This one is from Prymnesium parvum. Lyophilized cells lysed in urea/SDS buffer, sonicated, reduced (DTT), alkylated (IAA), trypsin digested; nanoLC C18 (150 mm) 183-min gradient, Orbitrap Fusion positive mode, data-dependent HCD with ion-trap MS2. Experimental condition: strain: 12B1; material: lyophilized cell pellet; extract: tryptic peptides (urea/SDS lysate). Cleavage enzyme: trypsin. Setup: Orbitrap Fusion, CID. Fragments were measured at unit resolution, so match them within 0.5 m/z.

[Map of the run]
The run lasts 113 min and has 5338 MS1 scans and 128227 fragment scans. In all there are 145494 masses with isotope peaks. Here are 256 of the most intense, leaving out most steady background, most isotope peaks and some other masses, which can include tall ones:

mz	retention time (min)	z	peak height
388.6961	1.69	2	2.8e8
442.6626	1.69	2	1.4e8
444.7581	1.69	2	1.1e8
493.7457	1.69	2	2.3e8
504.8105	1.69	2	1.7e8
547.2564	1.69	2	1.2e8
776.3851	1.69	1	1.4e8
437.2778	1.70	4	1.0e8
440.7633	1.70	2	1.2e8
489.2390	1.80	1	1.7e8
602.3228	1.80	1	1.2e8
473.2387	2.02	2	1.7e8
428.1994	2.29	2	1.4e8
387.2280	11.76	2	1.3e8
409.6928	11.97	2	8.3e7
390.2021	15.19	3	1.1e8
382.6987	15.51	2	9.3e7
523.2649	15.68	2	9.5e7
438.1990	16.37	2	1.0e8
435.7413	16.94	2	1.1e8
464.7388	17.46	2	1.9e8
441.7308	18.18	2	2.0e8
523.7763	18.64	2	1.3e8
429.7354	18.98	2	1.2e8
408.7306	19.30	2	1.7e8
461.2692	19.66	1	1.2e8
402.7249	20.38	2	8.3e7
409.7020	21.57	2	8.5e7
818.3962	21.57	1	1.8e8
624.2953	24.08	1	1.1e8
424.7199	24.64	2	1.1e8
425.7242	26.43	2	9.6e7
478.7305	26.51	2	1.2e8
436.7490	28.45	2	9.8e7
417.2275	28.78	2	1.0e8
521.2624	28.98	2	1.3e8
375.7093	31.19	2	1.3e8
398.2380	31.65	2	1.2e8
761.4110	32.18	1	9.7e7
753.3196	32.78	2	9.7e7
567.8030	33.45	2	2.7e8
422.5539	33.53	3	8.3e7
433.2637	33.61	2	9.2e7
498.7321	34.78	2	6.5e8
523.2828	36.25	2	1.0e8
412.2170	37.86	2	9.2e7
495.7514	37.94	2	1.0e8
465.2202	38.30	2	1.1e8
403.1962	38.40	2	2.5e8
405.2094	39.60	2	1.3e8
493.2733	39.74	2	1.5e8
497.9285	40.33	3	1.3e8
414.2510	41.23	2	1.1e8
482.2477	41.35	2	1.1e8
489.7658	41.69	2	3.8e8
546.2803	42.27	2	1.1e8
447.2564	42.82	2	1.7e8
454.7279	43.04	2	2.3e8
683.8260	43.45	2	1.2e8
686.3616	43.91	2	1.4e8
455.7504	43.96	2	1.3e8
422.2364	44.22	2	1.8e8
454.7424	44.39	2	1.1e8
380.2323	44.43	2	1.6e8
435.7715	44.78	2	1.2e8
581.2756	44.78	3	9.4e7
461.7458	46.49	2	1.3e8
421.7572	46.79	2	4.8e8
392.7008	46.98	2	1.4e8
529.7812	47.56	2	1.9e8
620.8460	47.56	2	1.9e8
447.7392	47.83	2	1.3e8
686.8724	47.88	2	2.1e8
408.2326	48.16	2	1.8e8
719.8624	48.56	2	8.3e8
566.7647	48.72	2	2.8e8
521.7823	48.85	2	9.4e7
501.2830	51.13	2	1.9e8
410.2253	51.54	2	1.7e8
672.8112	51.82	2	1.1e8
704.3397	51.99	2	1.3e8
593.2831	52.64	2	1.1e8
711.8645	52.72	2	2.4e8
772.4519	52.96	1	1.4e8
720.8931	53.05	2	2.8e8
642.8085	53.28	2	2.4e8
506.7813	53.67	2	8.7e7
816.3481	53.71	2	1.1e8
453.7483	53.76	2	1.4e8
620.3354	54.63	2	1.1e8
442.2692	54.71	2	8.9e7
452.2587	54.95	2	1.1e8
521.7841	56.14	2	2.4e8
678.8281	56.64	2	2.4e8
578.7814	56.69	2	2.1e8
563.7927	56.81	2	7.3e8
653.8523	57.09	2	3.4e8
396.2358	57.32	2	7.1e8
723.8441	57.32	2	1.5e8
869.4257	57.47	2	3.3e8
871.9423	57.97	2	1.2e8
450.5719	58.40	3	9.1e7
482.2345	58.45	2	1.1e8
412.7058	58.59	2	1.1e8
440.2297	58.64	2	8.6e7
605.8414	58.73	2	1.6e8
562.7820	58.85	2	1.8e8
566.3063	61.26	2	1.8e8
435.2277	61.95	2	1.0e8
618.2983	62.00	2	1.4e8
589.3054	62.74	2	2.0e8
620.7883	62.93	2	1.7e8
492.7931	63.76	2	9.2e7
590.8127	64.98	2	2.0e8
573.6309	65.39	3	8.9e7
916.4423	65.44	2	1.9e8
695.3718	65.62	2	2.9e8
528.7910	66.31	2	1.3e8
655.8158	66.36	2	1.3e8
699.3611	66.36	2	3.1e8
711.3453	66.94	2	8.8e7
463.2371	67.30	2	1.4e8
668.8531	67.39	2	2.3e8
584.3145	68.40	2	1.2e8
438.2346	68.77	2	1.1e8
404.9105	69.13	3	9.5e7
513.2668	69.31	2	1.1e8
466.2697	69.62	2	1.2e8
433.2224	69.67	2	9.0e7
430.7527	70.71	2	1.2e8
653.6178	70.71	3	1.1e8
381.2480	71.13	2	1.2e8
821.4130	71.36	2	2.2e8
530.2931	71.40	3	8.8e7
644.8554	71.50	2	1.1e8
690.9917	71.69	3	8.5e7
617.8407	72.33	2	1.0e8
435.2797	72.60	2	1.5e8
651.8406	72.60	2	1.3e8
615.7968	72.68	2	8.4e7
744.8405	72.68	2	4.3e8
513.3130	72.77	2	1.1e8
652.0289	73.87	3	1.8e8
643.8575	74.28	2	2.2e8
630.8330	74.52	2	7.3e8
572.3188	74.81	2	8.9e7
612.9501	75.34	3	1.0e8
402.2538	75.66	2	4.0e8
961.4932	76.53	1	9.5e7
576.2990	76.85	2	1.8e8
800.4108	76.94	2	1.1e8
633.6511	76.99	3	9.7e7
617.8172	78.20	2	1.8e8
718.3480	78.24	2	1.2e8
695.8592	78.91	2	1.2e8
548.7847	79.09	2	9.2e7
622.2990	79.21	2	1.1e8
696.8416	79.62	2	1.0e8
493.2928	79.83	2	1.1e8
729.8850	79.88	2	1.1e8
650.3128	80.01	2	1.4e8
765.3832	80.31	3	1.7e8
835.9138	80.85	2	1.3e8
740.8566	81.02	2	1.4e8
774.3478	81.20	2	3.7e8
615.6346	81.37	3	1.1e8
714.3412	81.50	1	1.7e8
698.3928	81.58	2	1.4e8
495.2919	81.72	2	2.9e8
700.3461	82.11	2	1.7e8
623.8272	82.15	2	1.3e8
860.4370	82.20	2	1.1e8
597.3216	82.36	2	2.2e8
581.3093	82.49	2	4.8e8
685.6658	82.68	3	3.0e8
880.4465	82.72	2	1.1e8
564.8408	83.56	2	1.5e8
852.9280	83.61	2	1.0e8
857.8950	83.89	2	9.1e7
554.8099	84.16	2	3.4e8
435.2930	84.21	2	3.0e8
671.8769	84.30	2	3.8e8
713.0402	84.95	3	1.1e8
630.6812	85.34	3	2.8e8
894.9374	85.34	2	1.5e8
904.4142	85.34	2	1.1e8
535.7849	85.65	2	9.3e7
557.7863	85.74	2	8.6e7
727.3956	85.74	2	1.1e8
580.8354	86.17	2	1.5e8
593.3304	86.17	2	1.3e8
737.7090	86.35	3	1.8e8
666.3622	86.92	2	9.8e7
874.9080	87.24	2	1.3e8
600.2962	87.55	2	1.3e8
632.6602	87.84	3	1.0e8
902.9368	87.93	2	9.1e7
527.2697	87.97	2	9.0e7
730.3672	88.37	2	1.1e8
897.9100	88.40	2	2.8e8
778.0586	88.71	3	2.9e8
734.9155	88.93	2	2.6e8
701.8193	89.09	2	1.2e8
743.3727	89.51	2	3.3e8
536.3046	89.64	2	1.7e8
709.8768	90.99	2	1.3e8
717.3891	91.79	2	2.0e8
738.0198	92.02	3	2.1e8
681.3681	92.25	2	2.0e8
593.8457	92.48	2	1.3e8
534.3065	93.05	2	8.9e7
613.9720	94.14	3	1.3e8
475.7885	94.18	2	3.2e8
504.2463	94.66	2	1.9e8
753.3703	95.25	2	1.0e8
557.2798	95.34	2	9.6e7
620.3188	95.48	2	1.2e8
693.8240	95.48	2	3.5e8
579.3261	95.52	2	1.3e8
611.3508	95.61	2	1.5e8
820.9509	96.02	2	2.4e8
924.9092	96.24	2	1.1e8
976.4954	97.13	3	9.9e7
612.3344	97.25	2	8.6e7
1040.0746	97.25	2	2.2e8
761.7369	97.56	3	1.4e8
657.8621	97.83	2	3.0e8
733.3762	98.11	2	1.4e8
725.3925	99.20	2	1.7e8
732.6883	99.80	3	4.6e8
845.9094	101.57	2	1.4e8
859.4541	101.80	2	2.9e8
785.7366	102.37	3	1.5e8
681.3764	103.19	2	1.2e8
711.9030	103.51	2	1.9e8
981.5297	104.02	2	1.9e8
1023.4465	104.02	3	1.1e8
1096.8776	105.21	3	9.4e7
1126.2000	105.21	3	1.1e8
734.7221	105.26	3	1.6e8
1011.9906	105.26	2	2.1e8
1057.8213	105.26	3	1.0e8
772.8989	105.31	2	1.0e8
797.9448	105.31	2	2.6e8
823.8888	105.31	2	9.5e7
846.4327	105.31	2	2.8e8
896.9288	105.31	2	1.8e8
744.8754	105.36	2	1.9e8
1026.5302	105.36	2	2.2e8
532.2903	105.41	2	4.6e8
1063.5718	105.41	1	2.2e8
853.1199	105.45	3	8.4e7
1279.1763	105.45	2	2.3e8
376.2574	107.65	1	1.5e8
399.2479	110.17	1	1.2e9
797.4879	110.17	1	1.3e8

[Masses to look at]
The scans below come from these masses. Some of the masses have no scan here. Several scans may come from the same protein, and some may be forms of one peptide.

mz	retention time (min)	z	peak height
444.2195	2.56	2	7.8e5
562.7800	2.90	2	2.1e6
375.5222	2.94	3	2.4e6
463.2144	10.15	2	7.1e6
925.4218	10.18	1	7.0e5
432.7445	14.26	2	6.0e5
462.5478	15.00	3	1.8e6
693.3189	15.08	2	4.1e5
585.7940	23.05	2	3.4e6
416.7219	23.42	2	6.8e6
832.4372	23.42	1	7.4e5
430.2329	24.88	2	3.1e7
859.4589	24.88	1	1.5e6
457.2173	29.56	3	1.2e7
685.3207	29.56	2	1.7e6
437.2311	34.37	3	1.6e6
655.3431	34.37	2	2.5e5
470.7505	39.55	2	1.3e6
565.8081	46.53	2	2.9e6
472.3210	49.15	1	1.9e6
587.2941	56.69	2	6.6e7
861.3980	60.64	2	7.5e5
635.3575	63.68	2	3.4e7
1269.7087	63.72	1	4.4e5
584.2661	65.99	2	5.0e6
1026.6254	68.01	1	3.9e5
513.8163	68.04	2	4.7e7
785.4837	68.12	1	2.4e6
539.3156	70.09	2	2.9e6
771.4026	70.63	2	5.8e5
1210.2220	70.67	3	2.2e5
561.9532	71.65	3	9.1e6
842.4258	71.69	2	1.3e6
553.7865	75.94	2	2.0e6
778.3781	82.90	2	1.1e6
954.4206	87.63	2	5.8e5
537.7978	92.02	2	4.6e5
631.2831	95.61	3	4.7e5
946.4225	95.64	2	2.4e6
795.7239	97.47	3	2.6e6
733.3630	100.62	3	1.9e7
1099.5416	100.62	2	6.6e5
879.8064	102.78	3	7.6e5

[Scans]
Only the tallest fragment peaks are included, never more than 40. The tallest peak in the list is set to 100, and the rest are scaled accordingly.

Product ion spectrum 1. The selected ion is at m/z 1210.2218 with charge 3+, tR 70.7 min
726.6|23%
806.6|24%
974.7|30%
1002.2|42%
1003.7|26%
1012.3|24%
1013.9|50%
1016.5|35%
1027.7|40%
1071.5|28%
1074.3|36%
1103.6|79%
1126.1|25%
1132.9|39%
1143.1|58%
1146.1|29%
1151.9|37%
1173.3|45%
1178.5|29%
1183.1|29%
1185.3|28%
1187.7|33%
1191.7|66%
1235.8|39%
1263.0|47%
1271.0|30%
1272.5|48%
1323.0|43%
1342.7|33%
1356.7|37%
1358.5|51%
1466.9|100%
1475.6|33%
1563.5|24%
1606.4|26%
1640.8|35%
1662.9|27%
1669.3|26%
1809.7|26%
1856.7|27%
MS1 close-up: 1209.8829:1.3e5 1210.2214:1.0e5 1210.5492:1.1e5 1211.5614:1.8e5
Proposed peptide: LAHAGLDQPAEPAAPEAEEEGEGAEAAGGDGEVVANAK selected as M+1
Confidence: 90%
Protein: Protein NLRC3 (AB1Y20_006308, A0AB34J296)
Annotated peaks:
806.6 → b8
1013.9 → b20 2+
1016.5 → y11
1103.6 → b11
1235.8 → b25 2+
1263.0 → y27 2+
1271.0 → b26 2+
1342.7 → b14
1358.5 → y15
1475.6 → y31 2+
1563.5 → b33 2+

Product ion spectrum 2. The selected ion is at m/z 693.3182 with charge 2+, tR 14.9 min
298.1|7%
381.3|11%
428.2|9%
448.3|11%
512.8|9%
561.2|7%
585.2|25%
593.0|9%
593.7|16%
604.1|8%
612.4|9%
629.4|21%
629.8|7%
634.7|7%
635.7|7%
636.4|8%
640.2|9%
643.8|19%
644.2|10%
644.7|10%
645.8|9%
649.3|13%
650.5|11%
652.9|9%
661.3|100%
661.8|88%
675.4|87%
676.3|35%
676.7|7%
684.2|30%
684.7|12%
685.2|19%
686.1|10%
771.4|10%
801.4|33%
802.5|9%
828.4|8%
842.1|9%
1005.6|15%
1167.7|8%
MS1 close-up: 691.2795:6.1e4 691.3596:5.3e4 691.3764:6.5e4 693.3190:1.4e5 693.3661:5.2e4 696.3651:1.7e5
Proposed peptide: VTGGQDKDGFSM(ox)K
Confidence: 99%
Protein: 40S ribosomal protein S6 (AB1Y20_010605, A0AB34IP16)
Annotated peaks:
298.1 → b4-NH3
381.3 → y3
585.2 → y5
593.7 → y11 2+
634.7 → y12-H2O 2+
643.8 → y12 2+
684.2 → precursor-H2O 2+
801.4 → b8
802.5 → b8 isotope
828.4 → y7
1005.6 → b10
1167.7 → y11-H2O

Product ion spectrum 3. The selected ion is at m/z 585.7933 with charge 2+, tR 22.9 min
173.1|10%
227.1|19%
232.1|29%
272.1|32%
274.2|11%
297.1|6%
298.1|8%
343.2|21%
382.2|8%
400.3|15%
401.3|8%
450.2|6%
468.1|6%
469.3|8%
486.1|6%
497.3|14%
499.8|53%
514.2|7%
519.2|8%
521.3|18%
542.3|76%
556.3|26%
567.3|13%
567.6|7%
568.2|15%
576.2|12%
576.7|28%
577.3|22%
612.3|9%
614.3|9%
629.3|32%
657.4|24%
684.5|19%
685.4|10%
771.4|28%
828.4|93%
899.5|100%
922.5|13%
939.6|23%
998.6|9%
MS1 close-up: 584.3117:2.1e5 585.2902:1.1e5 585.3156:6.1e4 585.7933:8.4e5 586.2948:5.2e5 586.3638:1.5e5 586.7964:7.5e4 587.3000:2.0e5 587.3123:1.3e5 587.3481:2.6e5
Proposed peptide: TAVAGNDPNVGR
Confidence: 99%
Protein: Arginine biosynthesis bifunctional protein ArgJ, mitochondrial (AB1Y20_013120, A0AB34IKJ5)
Annotated peaks:
173.1 → b2
232.1 → y2
272.1 → b3
343.2 → b4
382.2 → b5-H2O
400.3 → b5
450.2 → y9 2+
497.3 → b6-NH3
499.8 → y10 2+
514.2 → b6
542.3 → y5
576.7 → precursor-H2O 2+
612.3 → b7-NH3
629.3 → b7
657.4 → y6
771.4 → y7
828.4 → y8
899.5 → y9
922.5 → b10-NH3
939.6 → b10
998.6 → y10

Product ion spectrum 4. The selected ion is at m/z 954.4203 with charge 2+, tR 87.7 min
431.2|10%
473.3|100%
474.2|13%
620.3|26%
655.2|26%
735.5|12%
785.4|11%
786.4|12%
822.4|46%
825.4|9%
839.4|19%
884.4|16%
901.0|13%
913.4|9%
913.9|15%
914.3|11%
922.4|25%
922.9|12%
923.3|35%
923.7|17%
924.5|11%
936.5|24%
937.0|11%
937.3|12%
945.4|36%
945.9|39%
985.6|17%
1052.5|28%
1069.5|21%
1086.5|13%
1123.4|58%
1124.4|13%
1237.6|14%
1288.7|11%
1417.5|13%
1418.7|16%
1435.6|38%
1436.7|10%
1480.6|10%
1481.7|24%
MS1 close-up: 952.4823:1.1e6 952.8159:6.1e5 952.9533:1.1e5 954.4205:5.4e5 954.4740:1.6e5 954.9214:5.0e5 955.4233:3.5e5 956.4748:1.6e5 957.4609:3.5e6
Proposed peptide: QLWDELAETSDM(ox)PSNR
Confidence: 99%
Protein: Uncharacterized protein (AB1Y20_020104, A0AB34JWF3)
Annotated peaks:
473.3 → y4
474.2 → y4 isotope
620.3 → y5
655.2 → b5-NH3
735.5 → y6
785.4 → b6
822.4 → y7
839.4 → b7-NH3
923.3 → y8
945.9 → precursor-H2O 2+
985.6 → b8
1052.5 → y9
1069.5 → b9-NH3
1086.5 → b9
1123.4 → y10
1124.4 → y10 isotope
1288.7 → b11
1417.5 → b12-H2O
1435.6 → b12
1436.7 → b12 isotope
1480.6 → y13

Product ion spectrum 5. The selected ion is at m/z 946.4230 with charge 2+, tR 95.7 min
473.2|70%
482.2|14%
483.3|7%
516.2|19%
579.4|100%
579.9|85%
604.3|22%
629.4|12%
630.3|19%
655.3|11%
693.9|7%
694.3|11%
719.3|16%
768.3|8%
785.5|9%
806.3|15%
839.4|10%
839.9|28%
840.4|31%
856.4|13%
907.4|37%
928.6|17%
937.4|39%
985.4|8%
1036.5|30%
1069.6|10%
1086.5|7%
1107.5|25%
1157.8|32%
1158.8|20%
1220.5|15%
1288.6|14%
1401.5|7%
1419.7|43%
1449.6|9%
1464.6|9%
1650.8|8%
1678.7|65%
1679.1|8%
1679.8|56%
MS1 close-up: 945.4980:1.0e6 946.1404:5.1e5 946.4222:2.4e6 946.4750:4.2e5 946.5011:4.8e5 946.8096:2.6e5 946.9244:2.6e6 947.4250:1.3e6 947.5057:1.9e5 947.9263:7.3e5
Against scan 4, this peptide measures about 15.99 Da lighter. The peaks in common include scan 4's b6, b8, b9, b11 and y4. Shifted by that mass: that scan's b12 to 1419.7, y5 to 604.3, y6 to 719.3, y7 to 806.3, y8 to 907.4.
Proposed peptide: QLWDELAETSDMPSNR
Confidence: 99%
Protein: Uncharacterized protein (AB1Y20_020104, A0AB34JWF3)
Annotated peaks:
473.2 → y4
604.3 → y5
655.3 → b5-NH3
719.3 → y6
768.3 → b6-NH3
785.5 → b6
806.3 → y7
839.4 → b7-NH3
856.4 → b7
907.4 → y8
937.4 → precursor-H2O 2+
985.4 → b8
1036.5 → y9
1086.5 → b9
1107.5 → y10
1220.5 → y11
1288.6 → b11
1401.5 → b12-H2O
1419.7 → b12
1464.6 → y13
1650.8 → y14

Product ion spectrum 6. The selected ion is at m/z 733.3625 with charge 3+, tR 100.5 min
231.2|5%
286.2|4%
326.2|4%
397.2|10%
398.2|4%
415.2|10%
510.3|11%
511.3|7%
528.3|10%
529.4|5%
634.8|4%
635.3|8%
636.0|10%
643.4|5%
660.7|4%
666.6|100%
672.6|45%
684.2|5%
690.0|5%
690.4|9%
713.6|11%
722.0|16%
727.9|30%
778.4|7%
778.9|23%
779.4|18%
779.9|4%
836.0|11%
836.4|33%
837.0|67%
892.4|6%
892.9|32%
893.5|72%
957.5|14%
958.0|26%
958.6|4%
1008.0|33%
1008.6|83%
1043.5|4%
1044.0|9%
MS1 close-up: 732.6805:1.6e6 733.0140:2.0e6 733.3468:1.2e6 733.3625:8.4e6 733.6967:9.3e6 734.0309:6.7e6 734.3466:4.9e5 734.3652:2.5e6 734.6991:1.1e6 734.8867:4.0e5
Proposed peptide: LATEIDGDDLGDEFKGYVLK
Confidence: 90%
Protein: 40S ribosomal protein S6 (AB1Y20_010605, A0AB34IP16)
Annotated peaks:
286.2 → b3
397.2 → b4-H2O
398.2 → b4-H2O isotope
415.2 → b4
510.3 → b5-H2O
528.3 → b5
635.3 → y11 2+
643.4 → b6
672.6 → b13 2+
690.4 → y6-NH3
778.4 → y14 2+
836.0 → y15 2+
892.9 → y16 2+
1008.0 → y18 2+
1043.5 → b10

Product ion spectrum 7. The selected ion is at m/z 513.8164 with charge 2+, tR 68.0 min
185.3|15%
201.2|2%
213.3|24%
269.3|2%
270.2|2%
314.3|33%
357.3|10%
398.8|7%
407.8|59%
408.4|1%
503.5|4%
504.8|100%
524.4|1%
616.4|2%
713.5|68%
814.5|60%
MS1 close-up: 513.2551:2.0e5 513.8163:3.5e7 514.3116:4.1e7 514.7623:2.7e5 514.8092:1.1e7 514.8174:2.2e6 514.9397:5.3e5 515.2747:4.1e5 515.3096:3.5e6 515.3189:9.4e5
Proposed peptide: LVTPISLQR
Confidence: 99%
Protein: 40S ribosomal protein S6 (AB1Y20_010605, A0AB34IP16)
Annotated peaks:
185.3 → a2
213.3 → b2
314.3 → b3
357.3 → y6 2+
398.8 → y7-H2O 2+
407.8 → y7 2+
503.5 → y4
504.8 → precursor-H2O 2+
524.4 → b5
616.4 → y5
713.5 → y6
814.5 → y7

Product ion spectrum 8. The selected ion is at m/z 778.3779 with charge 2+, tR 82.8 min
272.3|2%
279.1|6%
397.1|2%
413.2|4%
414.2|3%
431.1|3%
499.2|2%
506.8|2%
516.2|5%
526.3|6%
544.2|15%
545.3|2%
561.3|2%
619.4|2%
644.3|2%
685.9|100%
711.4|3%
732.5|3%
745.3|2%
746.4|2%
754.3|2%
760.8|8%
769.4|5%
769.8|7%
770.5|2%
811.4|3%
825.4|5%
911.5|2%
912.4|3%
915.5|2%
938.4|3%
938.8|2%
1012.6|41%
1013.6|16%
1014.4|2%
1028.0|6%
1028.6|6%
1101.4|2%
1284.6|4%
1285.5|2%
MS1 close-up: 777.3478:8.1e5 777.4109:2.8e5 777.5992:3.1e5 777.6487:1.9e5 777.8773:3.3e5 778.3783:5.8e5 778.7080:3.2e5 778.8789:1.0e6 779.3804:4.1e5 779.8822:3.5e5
Proposed peptide: GDEEIPGLTDGSIPR
Confidence: 90%
Protein: 40S ribosomal protein S6 (AB1Y20_010605, A0AB34IP16)
Annotated peaks:
272.3 → y2
413.2 → b4-H2O
431.1 → b4
506.8 → y10 2+
516.2 → a5
526.3 → b5-H2O
544.2 → b5
545.3 → b5 isotope
644.3 → y6
769.4 → precursor-H2O 2+
811.4 → b8
912.4 → b9
915.5 → y9
1012.6 → y10
1013.6 → y10 isotope
1284.6 → b13
1285.5 → b13 isotope

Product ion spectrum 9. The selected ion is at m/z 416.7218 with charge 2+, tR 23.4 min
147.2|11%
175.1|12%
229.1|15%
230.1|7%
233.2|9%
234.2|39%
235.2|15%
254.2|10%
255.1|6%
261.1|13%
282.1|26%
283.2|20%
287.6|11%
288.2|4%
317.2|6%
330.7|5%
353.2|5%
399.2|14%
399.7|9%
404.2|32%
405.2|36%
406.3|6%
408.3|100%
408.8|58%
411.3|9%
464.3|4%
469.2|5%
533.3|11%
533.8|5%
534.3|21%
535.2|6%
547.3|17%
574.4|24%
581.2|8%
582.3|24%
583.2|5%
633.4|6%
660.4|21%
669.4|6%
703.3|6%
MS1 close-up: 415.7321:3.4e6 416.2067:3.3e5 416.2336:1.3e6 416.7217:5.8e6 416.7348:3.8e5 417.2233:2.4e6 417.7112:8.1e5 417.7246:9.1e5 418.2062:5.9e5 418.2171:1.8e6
Proposed peptide: EAVEGLSK
Confidence: 99%
Protein: Uncharacterized protein (AB1Y20_020104, A0AB34JWF3)
Annotated peaks:
147.2 → y1
234.2 → y2
282.1 → b3-H2O
404.2 → y4
411.3 → b4-H2O
533.3 → y5
581.2 → b6-H2O
703.3 → y7

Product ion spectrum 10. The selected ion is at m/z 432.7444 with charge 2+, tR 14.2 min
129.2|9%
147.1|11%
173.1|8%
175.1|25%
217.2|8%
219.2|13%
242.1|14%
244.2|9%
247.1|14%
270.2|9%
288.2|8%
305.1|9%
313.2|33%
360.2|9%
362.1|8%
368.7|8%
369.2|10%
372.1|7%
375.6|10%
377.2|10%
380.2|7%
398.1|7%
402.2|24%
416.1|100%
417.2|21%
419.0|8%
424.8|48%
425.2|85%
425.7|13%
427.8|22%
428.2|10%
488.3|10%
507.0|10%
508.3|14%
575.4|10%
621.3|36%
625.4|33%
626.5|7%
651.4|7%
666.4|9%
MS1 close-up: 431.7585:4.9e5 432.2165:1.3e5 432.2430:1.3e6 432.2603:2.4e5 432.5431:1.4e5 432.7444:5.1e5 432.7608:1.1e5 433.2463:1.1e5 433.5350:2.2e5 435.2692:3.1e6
Proposed peptide: no peptide assigned

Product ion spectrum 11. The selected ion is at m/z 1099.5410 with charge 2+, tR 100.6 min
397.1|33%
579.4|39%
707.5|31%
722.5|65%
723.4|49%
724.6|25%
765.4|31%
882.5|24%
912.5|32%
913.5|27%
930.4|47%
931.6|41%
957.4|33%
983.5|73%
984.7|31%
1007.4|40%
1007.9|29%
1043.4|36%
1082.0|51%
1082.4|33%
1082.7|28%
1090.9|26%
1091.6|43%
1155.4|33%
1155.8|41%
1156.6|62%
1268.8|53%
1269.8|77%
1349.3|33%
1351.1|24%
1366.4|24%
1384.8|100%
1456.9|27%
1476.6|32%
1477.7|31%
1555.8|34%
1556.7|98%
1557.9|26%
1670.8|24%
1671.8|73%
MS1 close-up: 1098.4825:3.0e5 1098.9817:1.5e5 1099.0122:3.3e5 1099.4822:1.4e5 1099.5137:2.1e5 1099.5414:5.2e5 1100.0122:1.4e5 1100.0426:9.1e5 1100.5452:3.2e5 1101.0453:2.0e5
Proposed peptide: LATEIDGDDLGDEFKGYVLK
Confidence: 90%
Protein: 40S ribosomal protein S6 (AB1Y20_010605, A0AB34IP16)
Annotated peaks:
397.1 → b4-H2O
579.4 → y5
707.5 → y6
912.5 → b9-H2O
930.4 → b9
957.4 → y17 2+
983.5 → y8
984.7 → y8 isotope
1007.4 → y18 2+
1043.4 → b10
1155.8 → y10
1268.8 → y11
1555.8 → y14
1670.8 → y15

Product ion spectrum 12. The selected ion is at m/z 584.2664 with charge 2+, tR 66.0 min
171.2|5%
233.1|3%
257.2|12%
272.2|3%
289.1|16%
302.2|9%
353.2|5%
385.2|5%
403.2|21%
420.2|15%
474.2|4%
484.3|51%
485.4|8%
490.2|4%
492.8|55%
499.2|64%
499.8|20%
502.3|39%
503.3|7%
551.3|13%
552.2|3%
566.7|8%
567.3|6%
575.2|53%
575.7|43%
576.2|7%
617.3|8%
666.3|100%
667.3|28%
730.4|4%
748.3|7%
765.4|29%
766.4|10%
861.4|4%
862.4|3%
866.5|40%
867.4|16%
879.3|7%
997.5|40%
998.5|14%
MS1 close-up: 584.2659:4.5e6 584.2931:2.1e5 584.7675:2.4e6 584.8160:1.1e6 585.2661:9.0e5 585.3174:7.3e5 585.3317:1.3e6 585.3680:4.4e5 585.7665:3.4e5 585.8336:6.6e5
Proposed peptide: AVMTVDMMNR
Confidence: 99%
Protein: Uncharacterized protein (AB1Y20_020104, A0AB34JWF3)
Annotated peaks:
171.2 → b2
272.2 → y2-NH3
289.1 → y2
302.2 → b3
385.2 → b4-H2O
403.2 → b4
420.2 → y3
474.2 → a5
484.3 → b5-H2O
485.4 → b5-H2O isotope
490.2 → y8-H2O 2+
499.2 → y8 2+
502.3 → b5
503.3 → b5 isotope
551.3 → y4
552.2 → y4 isotope
575.2 → precursor-H2O 2+
617.3 → b6
666.3 → y5
667.3 → y5 isotope
730.4 → b7-H2O
765.4 → y6
766.4 → y6 isotope
861.4 → b8-H2O
866.5 → y7
867.4 → y7 isotope
879.3 → b8
997.5 → y8
998.5 → y8 isotope

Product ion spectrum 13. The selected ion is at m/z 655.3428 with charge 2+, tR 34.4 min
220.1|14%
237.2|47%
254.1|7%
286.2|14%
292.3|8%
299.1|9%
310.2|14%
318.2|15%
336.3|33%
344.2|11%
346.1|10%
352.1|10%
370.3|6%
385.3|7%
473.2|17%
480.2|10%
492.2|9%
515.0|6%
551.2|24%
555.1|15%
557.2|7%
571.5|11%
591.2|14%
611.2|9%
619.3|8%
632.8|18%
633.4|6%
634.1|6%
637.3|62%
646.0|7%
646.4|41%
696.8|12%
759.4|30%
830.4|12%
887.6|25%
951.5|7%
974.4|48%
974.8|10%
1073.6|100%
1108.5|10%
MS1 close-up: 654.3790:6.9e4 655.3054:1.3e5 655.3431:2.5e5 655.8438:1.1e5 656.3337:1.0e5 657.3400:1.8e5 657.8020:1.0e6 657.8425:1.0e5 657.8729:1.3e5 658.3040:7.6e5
Proposed peptide: VHVSGAPSSELAR
Confidence: 99%
Protein: Arginine biosynthesis bifunctional protein ArgJ, mitochondrial (AB1Y20_013120, A0AB34IKJ5)
Annotated peaks:
237.2 → b2
318.2 → b3-H2O
336.3 → b3
480.2 → b5
551.2 → b6
557.2 → y5-H2O
646.4 → precursor-H2O 2+
759.4 → y7
830.4 → y8
887.6 → y9
951.5 → b10
974.4 → y10
1073.6 → y11

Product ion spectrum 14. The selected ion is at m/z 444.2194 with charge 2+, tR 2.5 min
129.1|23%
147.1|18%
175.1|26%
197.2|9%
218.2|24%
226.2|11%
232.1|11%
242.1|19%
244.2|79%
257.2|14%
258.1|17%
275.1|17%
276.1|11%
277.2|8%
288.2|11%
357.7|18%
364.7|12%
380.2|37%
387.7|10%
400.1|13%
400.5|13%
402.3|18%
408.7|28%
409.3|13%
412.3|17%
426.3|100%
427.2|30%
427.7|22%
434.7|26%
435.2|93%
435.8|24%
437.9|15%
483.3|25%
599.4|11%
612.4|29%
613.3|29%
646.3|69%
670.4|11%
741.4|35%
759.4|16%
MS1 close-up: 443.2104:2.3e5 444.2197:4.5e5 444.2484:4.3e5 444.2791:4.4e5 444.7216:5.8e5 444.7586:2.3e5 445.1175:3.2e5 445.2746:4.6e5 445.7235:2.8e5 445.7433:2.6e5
Proposed peptide: AGFEAHQK
Confidence: 99%
Protein: ABM domain-containing protein (AB1Y20_019493, A0AB34JW10)
Annotated peaks:
129.1 → b2
147.1 → y1
242.1 → y4 2+
257.2 → y2-H2O
258.1 → b3-H2O
275.1 → y2
380.2 → y6 2+
408.7 → y7 2+
412.3 → y3
435.2 → precursor-H2O 2+
483.3 → y4
612.4 → y5
613.3 → b6
741.4 → b7
759.4 → y6

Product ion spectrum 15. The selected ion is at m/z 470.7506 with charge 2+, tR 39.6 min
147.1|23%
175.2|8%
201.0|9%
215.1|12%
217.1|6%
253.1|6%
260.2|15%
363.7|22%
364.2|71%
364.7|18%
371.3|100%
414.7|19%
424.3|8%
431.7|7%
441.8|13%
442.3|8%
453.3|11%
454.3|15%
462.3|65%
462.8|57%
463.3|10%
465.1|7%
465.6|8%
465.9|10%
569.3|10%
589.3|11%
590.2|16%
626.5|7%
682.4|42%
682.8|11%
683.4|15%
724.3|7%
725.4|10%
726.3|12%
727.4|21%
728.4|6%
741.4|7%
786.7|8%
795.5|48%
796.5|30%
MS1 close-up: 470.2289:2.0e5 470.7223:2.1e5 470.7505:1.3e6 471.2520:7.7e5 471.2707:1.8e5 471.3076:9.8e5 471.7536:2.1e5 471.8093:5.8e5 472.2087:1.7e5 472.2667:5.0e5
Proposed peptide: not identified

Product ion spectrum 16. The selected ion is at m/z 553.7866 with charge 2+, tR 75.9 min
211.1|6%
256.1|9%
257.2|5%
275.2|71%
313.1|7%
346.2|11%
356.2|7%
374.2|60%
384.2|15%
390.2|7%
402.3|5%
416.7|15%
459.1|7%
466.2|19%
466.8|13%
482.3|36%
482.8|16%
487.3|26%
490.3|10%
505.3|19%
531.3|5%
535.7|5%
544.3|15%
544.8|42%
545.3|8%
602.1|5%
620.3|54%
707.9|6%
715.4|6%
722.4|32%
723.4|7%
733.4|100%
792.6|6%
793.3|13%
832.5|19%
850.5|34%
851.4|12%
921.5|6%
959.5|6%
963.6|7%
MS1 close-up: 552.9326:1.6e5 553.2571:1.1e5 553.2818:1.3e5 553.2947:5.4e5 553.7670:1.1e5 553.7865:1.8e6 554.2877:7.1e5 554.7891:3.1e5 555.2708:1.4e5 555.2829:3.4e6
Proposed peptide: (fo)-VFVIDDDKK
Confidence: 90%
Protein: 40S ribosomal protein S6 (AB1Y20_010605, A0AB34IP16)
Annotated peaks:
275.2 → b2 or y2
346.2 → a3
356.2 → b3-H2O
374.2 → b3
390.2 → y3
416.7 → y7 2+
487.3 → b4
490.3 → y8 2+
505.3 → y4
544.8 → precursor-H2O 2+
620.3 → y5
715.4 → y6-H2O
733.4 → y6
832.5 → y7

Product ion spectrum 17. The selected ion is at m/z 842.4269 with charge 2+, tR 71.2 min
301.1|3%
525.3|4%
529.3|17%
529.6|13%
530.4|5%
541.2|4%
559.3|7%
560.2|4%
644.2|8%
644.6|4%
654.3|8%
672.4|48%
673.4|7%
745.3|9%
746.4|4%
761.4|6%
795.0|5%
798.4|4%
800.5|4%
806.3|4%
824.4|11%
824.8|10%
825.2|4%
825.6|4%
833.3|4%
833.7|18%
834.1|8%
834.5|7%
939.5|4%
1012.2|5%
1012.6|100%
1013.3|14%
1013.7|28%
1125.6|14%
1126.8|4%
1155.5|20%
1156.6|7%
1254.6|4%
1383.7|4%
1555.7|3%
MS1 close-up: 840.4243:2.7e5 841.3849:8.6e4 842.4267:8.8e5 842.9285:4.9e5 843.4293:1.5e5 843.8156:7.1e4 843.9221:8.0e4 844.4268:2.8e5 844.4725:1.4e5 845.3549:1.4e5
Against scan 8, the neutral mass is about 128.10 Da heavier. Recurring here: that scan's y10. Shifted by that mass: that scan's b4 to 559.3 (b5 here), b5 to 672.4 (b6 here), b8 to 939.5 (b9 here).
Proposed peptide: KGDEEIPGLTDGSIPR
Confidence: 99%
Protein: 40S ribosomal protein S6 (AB1Y20_010605, A0AB34IP16)
Annotated peaks:
301.1 → b3
529.3 → y5
541.2 → b5-H2O
559.3 → b5
654.3 → b6-H2O
672.4 → b6
673.4 → b6 isotope
745.3 → y7
746.4 → y7 isotope
798.4 → a8
833.7 → precursor-H2O 2+
939.5 → b9
1012.6 → y10
1125.6 → y11
1155.5 → b11
1156.6 → b11 isotope
1254.6 → y12
1383.7 → y13
1555.7 → y15

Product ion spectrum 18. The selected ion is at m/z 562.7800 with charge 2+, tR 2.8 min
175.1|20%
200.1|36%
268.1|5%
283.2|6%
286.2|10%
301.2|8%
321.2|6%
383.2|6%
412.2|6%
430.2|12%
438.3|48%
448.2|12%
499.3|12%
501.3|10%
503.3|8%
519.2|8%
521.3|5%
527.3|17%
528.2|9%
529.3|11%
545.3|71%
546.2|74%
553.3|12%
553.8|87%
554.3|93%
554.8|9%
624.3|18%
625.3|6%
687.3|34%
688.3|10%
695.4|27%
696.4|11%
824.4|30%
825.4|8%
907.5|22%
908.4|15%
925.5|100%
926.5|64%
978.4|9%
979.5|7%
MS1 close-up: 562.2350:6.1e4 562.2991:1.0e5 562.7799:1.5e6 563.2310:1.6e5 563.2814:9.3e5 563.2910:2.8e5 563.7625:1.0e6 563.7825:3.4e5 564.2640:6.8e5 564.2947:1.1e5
Proposed peptide: AKTEAADYQK
Confidence: 99%
Protein: 40S ribosomal protein S6 (AB1Y20_010605, A0AB34IP16)
Annotated peaks:
200.1 → b2
283.2 → b3-H2O
301.2 → b3
412.2 → b4-H2O
430.2 → b4
438.3 → y3
501.3 → b5
527.3 → y9 2+
553.3 → y4
553.8 → precursor-H2O 2+
624.3 → y5
625.3 → y5 isotope
687.3 → b7
688.3 → b7 isotope
695.4 → y6
696.4 → y6 isotope
824.4 → y7
825.4 → y7 isotope
907.5 → y8-H2O
925.5 → y8
926.5 → y8 isotope
978.4 → b9
979.5 → b9 isotope

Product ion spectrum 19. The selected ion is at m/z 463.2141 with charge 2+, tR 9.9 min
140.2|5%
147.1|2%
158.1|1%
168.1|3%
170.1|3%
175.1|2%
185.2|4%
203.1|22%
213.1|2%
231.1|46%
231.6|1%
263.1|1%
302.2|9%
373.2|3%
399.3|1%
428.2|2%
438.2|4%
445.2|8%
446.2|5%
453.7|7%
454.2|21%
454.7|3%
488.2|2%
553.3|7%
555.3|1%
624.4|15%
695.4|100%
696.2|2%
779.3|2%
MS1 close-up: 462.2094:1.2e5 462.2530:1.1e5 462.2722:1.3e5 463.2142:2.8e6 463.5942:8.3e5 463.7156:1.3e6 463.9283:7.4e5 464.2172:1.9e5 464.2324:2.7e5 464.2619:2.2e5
Compared with scan 18, the neutral mass is about 199.13 Da lighter. Recurring here: that scan's y3, y4, y5 and y6. Shifted by that mass: that scan's b4 to 231.1 (b2 here), b5 to 302.2 (b3 here), b7 to 488.2 (b5 here), b9 to 779.3 (b7 here).
Proposed peptide: TEAADYQK
Confidence: 99%
Protein: 40S ribosomal protein S6 (AB1Y20_010605, A0AB34IP16)
Annotated peaks:
147.1 → y1
203.1 → a2
213.1 → b2-H2O
231.1 → b2
302.2 → b3
373.2 → b4
438.2 → y3
454.2 → precursor-H2O 2+
488.2 → b5
553.3 → y4
624.4 → y5
695.4 → y6
696.2 → y6 isotope
779.3 → b7

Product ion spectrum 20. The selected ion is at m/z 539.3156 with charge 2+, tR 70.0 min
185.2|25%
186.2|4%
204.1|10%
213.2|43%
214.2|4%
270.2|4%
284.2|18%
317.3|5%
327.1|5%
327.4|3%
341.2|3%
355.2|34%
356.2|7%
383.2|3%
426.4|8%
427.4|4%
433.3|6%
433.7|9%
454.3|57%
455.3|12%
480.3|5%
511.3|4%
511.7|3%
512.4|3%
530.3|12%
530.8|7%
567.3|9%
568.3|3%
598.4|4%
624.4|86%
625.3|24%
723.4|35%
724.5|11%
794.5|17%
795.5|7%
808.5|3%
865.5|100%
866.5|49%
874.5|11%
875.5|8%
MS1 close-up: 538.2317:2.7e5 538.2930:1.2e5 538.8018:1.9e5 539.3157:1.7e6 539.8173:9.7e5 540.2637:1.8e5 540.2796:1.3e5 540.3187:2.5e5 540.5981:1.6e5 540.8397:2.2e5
Proposed peptide: LVAAVGSYLGK
Confidence: 99%
Protein: Arginine biosynthesis bifunctional protein ArgJ, mitochondrial (AB1Y20_013120, A0AB34IKJ5)
Annotated peaks:
185.2 → a2
204.1 → y2
213.2 → b2
284.2 → b3
317.3 → y3
355.2 → b4
356.2 → b4 isotope
426.4 → a5
433.7 → y9 2+
454.3 → b5
455.3 → b5 isotope
480.3 → y4
511.3 → b6
530.3 → precursor-H2O 2+
567.3 → y5
568.3 → y5 isotope
598.4 → b7
624.4 → y6
625.3 → y6 isotope
723.4 → y7
724.5 → y7 isotope
794.5 → y8
795.5 → y8 isotope
865.5 → y9
866.5 → y9 isotope
874.5 → b9
875.5 → b9 isotope

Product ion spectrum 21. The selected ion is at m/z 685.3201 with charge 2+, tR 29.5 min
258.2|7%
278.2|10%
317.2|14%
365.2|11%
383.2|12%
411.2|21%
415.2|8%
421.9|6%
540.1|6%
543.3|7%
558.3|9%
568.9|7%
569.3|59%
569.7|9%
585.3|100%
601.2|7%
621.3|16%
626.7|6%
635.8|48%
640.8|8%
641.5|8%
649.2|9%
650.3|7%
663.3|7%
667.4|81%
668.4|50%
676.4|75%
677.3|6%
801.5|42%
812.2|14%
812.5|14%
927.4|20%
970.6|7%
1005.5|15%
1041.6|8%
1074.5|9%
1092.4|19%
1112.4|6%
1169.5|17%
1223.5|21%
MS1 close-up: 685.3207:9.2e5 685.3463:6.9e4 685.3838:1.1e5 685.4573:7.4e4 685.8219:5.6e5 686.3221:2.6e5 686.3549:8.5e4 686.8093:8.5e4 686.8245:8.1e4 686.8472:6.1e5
Against scan 2, this peptide measures about 16.00 Da lighter. Shared peaks include that scan's b8 and b10. Moved by the same mass, divided by the ion's charge: that scan's y3 to 365.2, y5 to 569.3, y7 to 812.5, y11 2+ to 585.3, y12 2+ to 635.8.
Proposed peptide: VTGGQDKDGFSMK
Confidence: 99%
Protein: 40S ribosomal protein S6 (AB1Y20_010605, A0AB34IP16)
Annotated peaks:
258.2 → b3
278.2 → y2
365.2 → y3
415.2 → a5
540.1 → b6-H2O
558.3 → b6
569.3 → y5
585.3 → y11 2+
626.7 → y12-H2O 2+
635.8 → y12 2+
676.4 → precursor-H2O 2+
801.5 → b8
812.5 → y7
927.4 → y8
1005.5 → b10
1074.5 → b11-H2O
1092.4 → b11
1112.4 → y10
1169.5 → y11
1223.5 → b12

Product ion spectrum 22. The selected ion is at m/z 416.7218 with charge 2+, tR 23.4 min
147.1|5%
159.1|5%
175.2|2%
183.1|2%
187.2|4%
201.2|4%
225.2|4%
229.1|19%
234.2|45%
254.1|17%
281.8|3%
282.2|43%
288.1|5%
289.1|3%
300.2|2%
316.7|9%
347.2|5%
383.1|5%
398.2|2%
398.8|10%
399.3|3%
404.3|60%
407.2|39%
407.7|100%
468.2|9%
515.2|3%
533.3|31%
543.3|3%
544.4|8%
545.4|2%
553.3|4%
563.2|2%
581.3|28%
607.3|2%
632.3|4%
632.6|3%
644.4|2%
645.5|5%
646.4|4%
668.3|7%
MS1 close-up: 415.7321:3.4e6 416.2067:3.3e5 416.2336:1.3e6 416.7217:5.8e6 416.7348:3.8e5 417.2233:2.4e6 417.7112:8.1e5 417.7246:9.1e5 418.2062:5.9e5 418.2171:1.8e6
The same precursor as scan 9 and at about the same time. Recurring here: that scan's y1, y2, y4 and y5.
Proposed peptide: EAVEGLSK
Confidence: 99%
Protein: Uncharacterized protein (AB1Y20_020104, A0AB34JWF3)
Annotated peaks:
147.1 → y1
183.1 → b2-H2O
201.2 → b2
234.2 → y2
282.2 → b3-H2O
300.2 → b3
316.7 → y6 2+
347.2 → y3
404.3 → y4
407.7 → precursor-H2O 2+
468.2 → b5-H2O
515.2 → y5-H2O
533.3 → y5
581.3 → b6-H2O
668.3 → b7-H2O

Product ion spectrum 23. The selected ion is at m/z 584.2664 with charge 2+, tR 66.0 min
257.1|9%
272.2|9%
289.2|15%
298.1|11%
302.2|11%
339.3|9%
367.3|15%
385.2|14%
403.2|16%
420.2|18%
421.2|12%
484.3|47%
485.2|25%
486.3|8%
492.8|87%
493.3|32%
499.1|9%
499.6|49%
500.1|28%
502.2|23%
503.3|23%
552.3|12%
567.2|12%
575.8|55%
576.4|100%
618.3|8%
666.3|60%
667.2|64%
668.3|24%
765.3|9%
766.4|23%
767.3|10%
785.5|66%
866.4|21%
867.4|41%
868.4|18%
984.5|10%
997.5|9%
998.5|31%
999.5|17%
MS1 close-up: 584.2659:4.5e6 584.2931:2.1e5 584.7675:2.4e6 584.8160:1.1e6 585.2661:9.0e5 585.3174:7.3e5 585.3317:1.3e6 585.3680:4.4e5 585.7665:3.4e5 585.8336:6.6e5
The same precursor as scan 12 and at about the same time. Recurring here: that scan's b5, y2, y3, y5, y6, y7, y8 and y8 2+.
Proposed peptide: AVMTVDMMNR
Confidence: 99%
Protein: Uncharacterized protein (AB1Y20_020104, A0AB34JWF3)
Annotated peaks:
272.2 → y2-NH3
289.2 → y2
302.2 → b3
385.2 → b4-H2O
403.2 → b4
420.2 → y3
484.3 → b5-H2O
499.6 → y8 2+
502.2 → b5
666.3 → y5
765.3 → y6
866.4 → y7
997.5 → y8

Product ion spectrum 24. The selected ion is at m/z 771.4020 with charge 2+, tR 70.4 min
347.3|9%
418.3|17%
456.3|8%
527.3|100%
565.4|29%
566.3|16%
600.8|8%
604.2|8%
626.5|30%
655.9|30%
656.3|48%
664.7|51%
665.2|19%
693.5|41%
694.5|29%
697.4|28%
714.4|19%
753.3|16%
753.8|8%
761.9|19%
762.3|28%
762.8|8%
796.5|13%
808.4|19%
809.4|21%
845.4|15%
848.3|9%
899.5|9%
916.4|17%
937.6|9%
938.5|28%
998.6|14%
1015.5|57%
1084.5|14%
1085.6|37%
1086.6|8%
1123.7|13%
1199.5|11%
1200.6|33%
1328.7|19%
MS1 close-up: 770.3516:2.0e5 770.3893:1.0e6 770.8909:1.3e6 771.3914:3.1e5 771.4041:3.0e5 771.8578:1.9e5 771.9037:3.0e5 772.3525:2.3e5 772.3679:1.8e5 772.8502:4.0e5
Proposed peptide: AVDNQAFVAVPSPAR
Confidence: 90%
Protein: CN hydrolase domain-containing protein (AB1Y20_022345, A0AB34JH90)
Annotated peaks:
527.3 → y5
626.5 → y6
697.4 → y7
762.3 → precursor-H2O 2+
796.5 → y8
845.4 → b8
899.5 → b9-NH3
916.4 → b9
998.6 → b10-NH3
1015.5 → b10
1199.5 → b12

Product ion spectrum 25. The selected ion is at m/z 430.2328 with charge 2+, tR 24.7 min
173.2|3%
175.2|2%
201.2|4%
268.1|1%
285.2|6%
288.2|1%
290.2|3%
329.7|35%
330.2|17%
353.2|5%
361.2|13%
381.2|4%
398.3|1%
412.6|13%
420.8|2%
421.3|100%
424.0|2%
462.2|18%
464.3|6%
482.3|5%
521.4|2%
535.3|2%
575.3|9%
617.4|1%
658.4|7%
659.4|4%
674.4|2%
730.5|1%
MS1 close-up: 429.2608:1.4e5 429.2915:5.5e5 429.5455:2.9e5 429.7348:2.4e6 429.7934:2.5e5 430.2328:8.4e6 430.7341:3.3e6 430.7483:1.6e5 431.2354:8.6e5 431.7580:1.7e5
Proposed peptide: QGVLTADR
Confidence: 99%
Protein: 40S ribosomal protein S6 (AB1Y20_010605, A0AB34IP16)
Annotated peaks:
175.2 → y1
268.1 → b3-NH3
285.2 → b3
290.2 → y2
361.2 → y3
381.2 → b4-NH3
398.3 → b4
421.3 → precursor-H2O 2+
462.2 → y4
482.3 → b5-NH3
575.3 → y5

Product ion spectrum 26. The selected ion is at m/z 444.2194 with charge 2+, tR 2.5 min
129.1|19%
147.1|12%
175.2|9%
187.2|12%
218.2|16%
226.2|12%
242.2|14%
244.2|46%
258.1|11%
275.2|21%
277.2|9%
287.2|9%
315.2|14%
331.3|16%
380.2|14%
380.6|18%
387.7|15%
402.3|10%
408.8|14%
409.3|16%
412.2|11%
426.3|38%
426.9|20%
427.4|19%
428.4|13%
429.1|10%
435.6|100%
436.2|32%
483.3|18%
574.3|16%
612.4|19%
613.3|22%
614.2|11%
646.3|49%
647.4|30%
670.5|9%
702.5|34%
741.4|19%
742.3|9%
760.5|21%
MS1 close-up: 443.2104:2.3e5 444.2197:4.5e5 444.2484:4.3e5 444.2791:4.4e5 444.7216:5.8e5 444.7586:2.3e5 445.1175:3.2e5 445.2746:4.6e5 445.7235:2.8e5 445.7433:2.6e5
Same precursor as scan 14 and at about the same time. The peaks in common include that scan's y1, y2, y3, y4, y4 2+, y5, y6 2+ and y7 2+.
Proposed peptide: AGFEAHQK
Confidence: 99%
Protein: ABM domain-containing protein (AB1Y20_019493, A0AB34JW10)
Annotated peaks:
129.1 → b2
147.1 → y1
242.2 → y4 2+
258.1 → b3-H2O or y2-NH3
275.2 → y2
380.2 → y6 2+
408.8 → y7 2+
412.2 → y3
435.6 → precursor-H2O 2+
483.3 → y4
612.4 → y5
613.3 → b6
614.2 → b6 isotope
741.4 → b7 or y6-H2O

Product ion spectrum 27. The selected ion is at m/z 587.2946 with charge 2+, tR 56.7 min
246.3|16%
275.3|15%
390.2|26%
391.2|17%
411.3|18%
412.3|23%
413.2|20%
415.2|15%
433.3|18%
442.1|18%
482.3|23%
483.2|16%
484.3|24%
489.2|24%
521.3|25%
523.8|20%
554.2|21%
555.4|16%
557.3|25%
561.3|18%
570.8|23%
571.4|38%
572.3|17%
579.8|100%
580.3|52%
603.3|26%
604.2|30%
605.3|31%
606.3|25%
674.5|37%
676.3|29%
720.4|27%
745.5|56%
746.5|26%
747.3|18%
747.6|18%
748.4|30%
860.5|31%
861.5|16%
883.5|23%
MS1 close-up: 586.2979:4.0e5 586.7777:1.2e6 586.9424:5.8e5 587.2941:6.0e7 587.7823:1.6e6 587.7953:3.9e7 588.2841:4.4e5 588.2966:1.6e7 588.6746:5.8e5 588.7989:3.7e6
Proposed peptide: no confident match

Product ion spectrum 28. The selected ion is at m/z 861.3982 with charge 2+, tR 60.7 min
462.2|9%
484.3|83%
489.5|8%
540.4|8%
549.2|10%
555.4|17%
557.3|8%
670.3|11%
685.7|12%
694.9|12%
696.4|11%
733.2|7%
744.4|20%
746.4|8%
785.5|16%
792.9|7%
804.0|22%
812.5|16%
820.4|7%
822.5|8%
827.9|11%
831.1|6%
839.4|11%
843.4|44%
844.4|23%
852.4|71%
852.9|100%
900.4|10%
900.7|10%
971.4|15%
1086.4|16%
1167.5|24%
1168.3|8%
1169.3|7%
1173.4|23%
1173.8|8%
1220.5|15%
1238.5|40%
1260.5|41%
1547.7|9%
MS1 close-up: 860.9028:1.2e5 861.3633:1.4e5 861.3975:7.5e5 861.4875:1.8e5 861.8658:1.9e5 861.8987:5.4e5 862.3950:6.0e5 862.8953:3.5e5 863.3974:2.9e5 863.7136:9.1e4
Proposed peptide: AYVQSSDADDDAPVLR
Confidence: 99%
Protein: MORN repeat-containing protein 5 (AB1Y20_019386, A0AB34JUG0)
Annotated peaks:
462.2 → b4
484.3 → y4
549.2 → b5
555.4 → y5
670.3 → y6
694.9 → y13 2+
733.2 → b7-H2O
744.4 → y14 2+
785.5 → y7
822.5 → b8
852.4 → precursor-H2O 2+
900.4 → y8
971.4 → y9
1086.4 → y10
1167.5 → b11
1173.4 → y11
1220.5 → b12-H2O
1238.5 → b12
1260.5 → y12
1547.7 → b15

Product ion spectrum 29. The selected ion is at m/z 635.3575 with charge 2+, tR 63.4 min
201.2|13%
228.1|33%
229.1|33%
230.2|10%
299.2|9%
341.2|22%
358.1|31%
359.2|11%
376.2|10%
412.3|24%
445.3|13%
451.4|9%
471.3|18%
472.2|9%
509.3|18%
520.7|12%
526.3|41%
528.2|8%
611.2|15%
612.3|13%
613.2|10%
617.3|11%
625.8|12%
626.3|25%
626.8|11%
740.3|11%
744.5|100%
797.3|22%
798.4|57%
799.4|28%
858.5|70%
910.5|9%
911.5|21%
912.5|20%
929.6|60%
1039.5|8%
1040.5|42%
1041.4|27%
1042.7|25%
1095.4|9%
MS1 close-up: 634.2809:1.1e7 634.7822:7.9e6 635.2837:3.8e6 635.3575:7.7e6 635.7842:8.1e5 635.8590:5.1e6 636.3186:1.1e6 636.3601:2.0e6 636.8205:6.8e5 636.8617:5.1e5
Proposed peptide: LNIANPTTGLQK
Confidence: 90%
Protein: 40S ribosomal protein S6 (AB1Y20_010605, A0AB34IP16)
Annotated peaks:
228.1 → b2
341.2 → b3
412.3 → b4
445.3 → y4
509.3 → b5-NH3
526.3 → b5
528.2 → y5-H2O
626.3 → precursor-H2O 2+
744.5 → y7
858.5 → y8
911.5 → y9-H2O
929.6 → y9

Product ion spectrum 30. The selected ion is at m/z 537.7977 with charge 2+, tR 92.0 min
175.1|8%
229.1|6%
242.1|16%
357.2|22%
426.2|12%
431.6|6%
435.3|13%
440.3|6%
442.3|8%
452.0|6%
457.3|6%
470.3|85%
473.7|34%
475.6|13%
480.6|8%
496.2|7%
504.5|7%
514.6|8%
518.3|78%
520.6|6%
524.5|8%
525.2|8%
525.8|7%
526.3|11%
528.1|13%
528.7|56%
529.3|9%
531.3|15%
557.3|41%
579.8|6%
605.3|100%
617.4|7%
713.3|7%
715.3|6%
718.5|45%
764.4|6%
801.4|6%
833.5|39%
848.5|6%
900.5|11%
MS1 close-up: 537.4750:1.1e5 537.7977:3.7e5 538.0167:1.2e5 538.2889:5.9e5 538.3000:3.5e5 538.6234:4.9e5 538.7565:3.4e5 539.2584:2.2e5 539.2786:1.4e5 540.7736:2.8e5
Proposed peptide: GALDLSPFVR
Confidence: 99%
Protein: Protein NLRC3 (AB1Y20_006308, A0AB34J296)
Annotated peaks:
175.1 → y1
242.1 → b3
357.2 → b4
442.3 → a5
470.3 → b5
473.7 → y8 2+
518.3 → y4
528.7 → precursor-H2O 2+
557.3 → b6
605.3 → y5
718.5 → y6
801.4 → b8
833.5 → y7
900.5 → b9

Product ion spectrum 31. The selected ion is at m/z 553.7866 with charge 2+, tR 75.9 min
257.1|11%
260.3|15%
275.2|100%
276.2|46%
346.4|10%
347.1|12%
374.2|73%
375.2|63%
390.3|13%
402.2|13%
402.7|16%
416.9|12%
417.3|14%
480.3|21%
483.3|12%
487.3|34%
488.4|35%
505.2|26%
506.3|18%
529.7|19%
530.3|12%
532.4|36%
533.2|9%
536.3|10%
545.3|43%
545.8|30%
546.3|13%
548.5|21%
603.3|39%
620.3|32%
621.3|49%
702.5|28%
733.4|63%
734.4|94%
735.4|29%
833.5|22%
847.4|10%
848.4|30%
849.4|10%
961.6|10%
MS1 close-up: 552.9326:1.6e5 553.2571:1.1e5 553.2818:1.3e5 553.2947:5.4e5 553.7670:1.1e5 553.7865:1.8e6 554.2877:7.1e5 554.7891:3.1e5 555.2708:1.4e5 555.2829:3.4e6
The same precursor as scan 16 and at about the same time. The peaks in common include scan 16's b3, b4, y3, y4, y5, y6 and y7 2+.
Proposed peptide: (fo)-VFVIDDDKK
Confidence: 90%
Protein: 40S ribosomal protein S6 (AB1Y20_010605, A0AB34IP16)
Annotated peaks:
257.1 → b2-H2O
275.2 → y2 or b2
374.2 → b3
390.3 → y3
416.9 → y7 2+
487.3 → b4
505.2 → y4
545.3 → precursor-H2O 2+
620.3 → y5
733.4 → y6

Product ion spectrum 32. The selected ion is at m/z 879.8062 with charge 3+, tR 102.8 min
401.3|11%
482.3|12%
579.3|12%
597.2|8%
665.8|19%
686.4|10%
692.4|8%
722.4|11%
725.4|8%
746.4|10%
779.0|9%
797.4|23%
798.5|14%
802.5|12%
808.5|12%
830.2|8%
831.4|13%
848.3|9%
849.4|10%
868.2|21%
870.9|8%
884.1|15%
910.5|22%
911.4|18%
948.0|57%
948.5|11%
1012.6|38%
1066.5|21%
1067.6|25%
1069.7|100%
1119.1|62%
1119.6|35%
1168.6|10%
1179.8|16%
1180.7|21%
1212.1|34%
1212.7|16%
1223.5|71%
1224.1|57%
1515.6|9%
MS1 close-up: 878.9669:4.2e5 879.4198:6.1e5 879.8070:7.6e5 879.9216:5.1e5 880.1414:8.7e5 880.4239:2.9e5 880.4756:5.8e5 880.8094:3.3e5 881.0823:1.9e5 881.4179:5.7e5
Proposed peptide: LTSVVNEQPLLIGSNDRDAVDLLR
Confidence: 99%
Protein: Protein ENHANCED DISEASE RESISTANCE 2 C-terminal domain-containing protein (AB1Y20_001439, A0AB34K7R7)
Annotated peaks:
401.3 → y3 or b4
482.3 → b5-H2O or y13 3+
665.8 → y12 2+
686.4 → y6
722.4 → y13 2+
725.4 → b7-H2O
779.0 → y14 2+
808.5 → y22 3+
884.1 → y16 2+
948.0 → y17 2+
1069.7 → y19 2+
1119.1 → y20 2+ or b21 2+
1168.6 → y21 2+ or y10-H2O
1212.1 → y22 2+
1223.5 → b23-H2O 2+ or b23-NH3 2+

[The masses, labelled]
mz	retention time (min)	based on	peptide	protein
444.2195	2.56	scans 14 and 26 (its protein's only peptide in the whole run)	AGFEAHQK	ABM domain-containing protein (A0AB34JW10) (rests on one peptide)
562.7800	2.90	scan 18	AKTEAADYQK	40S ribosomal protein S6 (A0AB34IP16)
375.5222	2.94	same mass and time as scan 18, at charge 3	AKTEAADYQK	40S ribosomal protein S6 (A0AB34IP16)
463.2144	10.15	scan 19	TEAADYQK	40S ribosomal protein S6 (A0AB34IP16)
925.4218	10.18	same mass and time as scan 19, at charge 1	TEAADYQK	40S ribosomal protein S6 (A0AB34IP16)
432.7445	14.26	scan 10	unassigned	-
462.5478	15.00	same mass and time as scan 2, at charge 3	VTGGQDKDGFSM(ox)K	40S ribosomal protein S6 (A0AB34IP16)
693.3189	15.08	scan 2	VTGGQDKDGFSM(ox)K	40S ribosomal protein S6 (A0AB34IP16)
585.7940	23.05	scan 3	TAVAGNDPNVGR	Arginine biosynthesis bifunctional protein ArgJ, mitochondrial (A0AB34IKJ5)
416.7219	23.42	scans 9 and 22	EAVEGLSK	Uncharacterized protein (A0AB34JWF3)
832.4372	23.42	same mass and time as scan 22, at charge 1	EAVEGLSK	Uncharacterized protein (A0AB34JWF3)
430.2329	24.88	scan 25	QGVLTADR	40S ribosomal protein S6 (A0AB34IP16)
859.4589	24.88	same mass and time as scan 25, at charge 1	QGVLTADR	40S ribosomal protein S6 (A0AB34IP16)
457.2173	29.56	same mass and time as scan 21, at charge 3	VTGGQDKDGFSMK	40S ribosomal protein S6 (A0AB34IP16)
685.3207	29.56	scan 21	VTGGQDKDGFSMK	40S ribosomal protein S6 (A0AB34IP16)
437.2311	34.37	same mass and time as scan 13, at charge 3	VHVSGAPSSELAR	Arginine biosynthesis bifunctional protein ArgJ, mitochondrial (A0AB34IKJ5)
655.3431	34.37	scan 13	VHVSGAPSSELAR	Arginine biosynthesis bifunctional protein ArgJ, mitochondrial (A0AB34IKJ5)
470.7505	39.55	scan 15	unassigned	-
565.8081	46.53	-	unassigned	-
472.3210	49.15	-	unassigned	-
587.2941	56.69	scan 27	unassigned	-
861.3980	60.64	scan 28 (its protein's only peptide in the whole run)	AYVQSSDADDDAPVLR	MORN repeat-containing protein 5 (A0AB34JUG0) (rests on one peptide)
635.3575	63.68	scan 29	LNIANPTTGLQK	40S ribosomal protein S6 (A0AB34IP16)
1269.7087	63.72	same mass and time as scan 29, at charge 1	LNIANPTTGLQK	40S ribosomal protein S6 (A0AB34IP16)
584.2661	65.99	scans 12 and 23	AVMTVDMMNR	Uncharacterized protein (A0AB34JWF3)
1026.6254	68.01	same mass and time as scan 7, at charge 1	LVTPISLQR	40S ribosomal protein S6 (A0AB34IP16)
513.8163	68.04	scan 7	LVTPISLQR	40S ribosomal protein S6 (A0AB34IP16)
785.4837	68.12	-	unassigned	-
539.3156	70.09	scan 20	LVAAVGSYLGK	Arginine biosynthesis bifunctional protein ArgJ, mitochondrial (A0AB34IKJ5)
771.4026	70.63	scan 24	AVDNQAFVAVPSPAR	CN hydrolase domain-containing protein (A0AB34JH90)
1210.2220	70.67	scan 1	LAHAGLDQPAEPAAPEAEEEGEGAEAAGGDGEVVANAK selected as M+1	Protein NLRC3 (A0AB34J296)
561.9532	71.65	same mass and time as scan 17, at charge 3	KGDEEIPGLTDGSIPR	40S ribosomal protein S6 (A0AB34IP16)
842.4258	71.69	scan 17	KGDEEIPGLTDGSIPR	40S ribosomal protein S6 (A0AB34IP16)
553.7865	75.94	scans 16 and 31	(fo)-VFVIDDDKK	40S ribosomal protein S6 (A0AB34IP16)
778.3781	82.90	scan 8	GDEEIPGLTDGSIPR	40S ribosomal protein S6 (A0AB34IP16)
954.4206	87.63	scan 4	QLWDELAETSDM(ox)PSNR	Uncharacterized protein (A0AB34JWF3)
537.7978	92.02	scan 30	GALDLSPFVR	Protein NLRC3 (A0AB34J296)
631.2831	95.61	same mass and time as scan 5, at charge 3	QLWDELAETSDMPSNR	Uncharacterized protein (A0AB34JWF3)
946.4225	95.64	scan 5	QLWDELAETSDMPSNR	Uncharacterized protein (A0AB34JWF3)
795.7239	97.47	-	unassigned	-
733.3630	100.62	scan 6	LATEIDGDDLGDEFKGYVLK	40S ribosomal protein S6 (A0AB34IP16)
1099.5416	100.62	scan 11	LATEIDGDDLGDEFKGYVLK	40S ribosomal protein S6 (A0AB34IP16)
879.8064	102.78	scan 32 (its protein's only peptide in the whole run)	LTSVVNEQPLLIGSNDRDAVDLLR	Protein ENHANCED DISEASE RESISTANCE 2 C-terminal domain-containing protein (A0AB34K7R7) (rests on one peptide)

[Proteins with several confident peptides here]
- Scans 1 and 30: 2 peptides of Protein NLRC3 (AB1Y20_006308, A0AB34J296). These scans cover residues 279-288 and 796-833 of its 1505 residues.
- Scans 2, 6, 7, 8, 11, 16, 17, 18, 19, 21, 25, 29 and 31: 10 peptides of 40S ribosomal protein S6 (AB1Y20_010605, A0AB34IP16). These scans cover residues 3-23, 32-72, 118-133, 182-190 and 205-214 of its 246 residues.
- Scans 3, 13 and 20: 3 peptides of Arginine biosynthesis bifunctional protein ArgJ, mitochondrial (AB1Y20_013120, A0AB34IKJ5). These scans cover residues 332-344 and 358-380 of its 474 residues.
- Scans 4, 5, 9, 12, 22 and 23: 3 peptides of Uncharacterized protein (AB1Y20_020104, A0AB34JWF3). These scans cover residues 100-115, 134-141 and 146-155 of its 204 residues.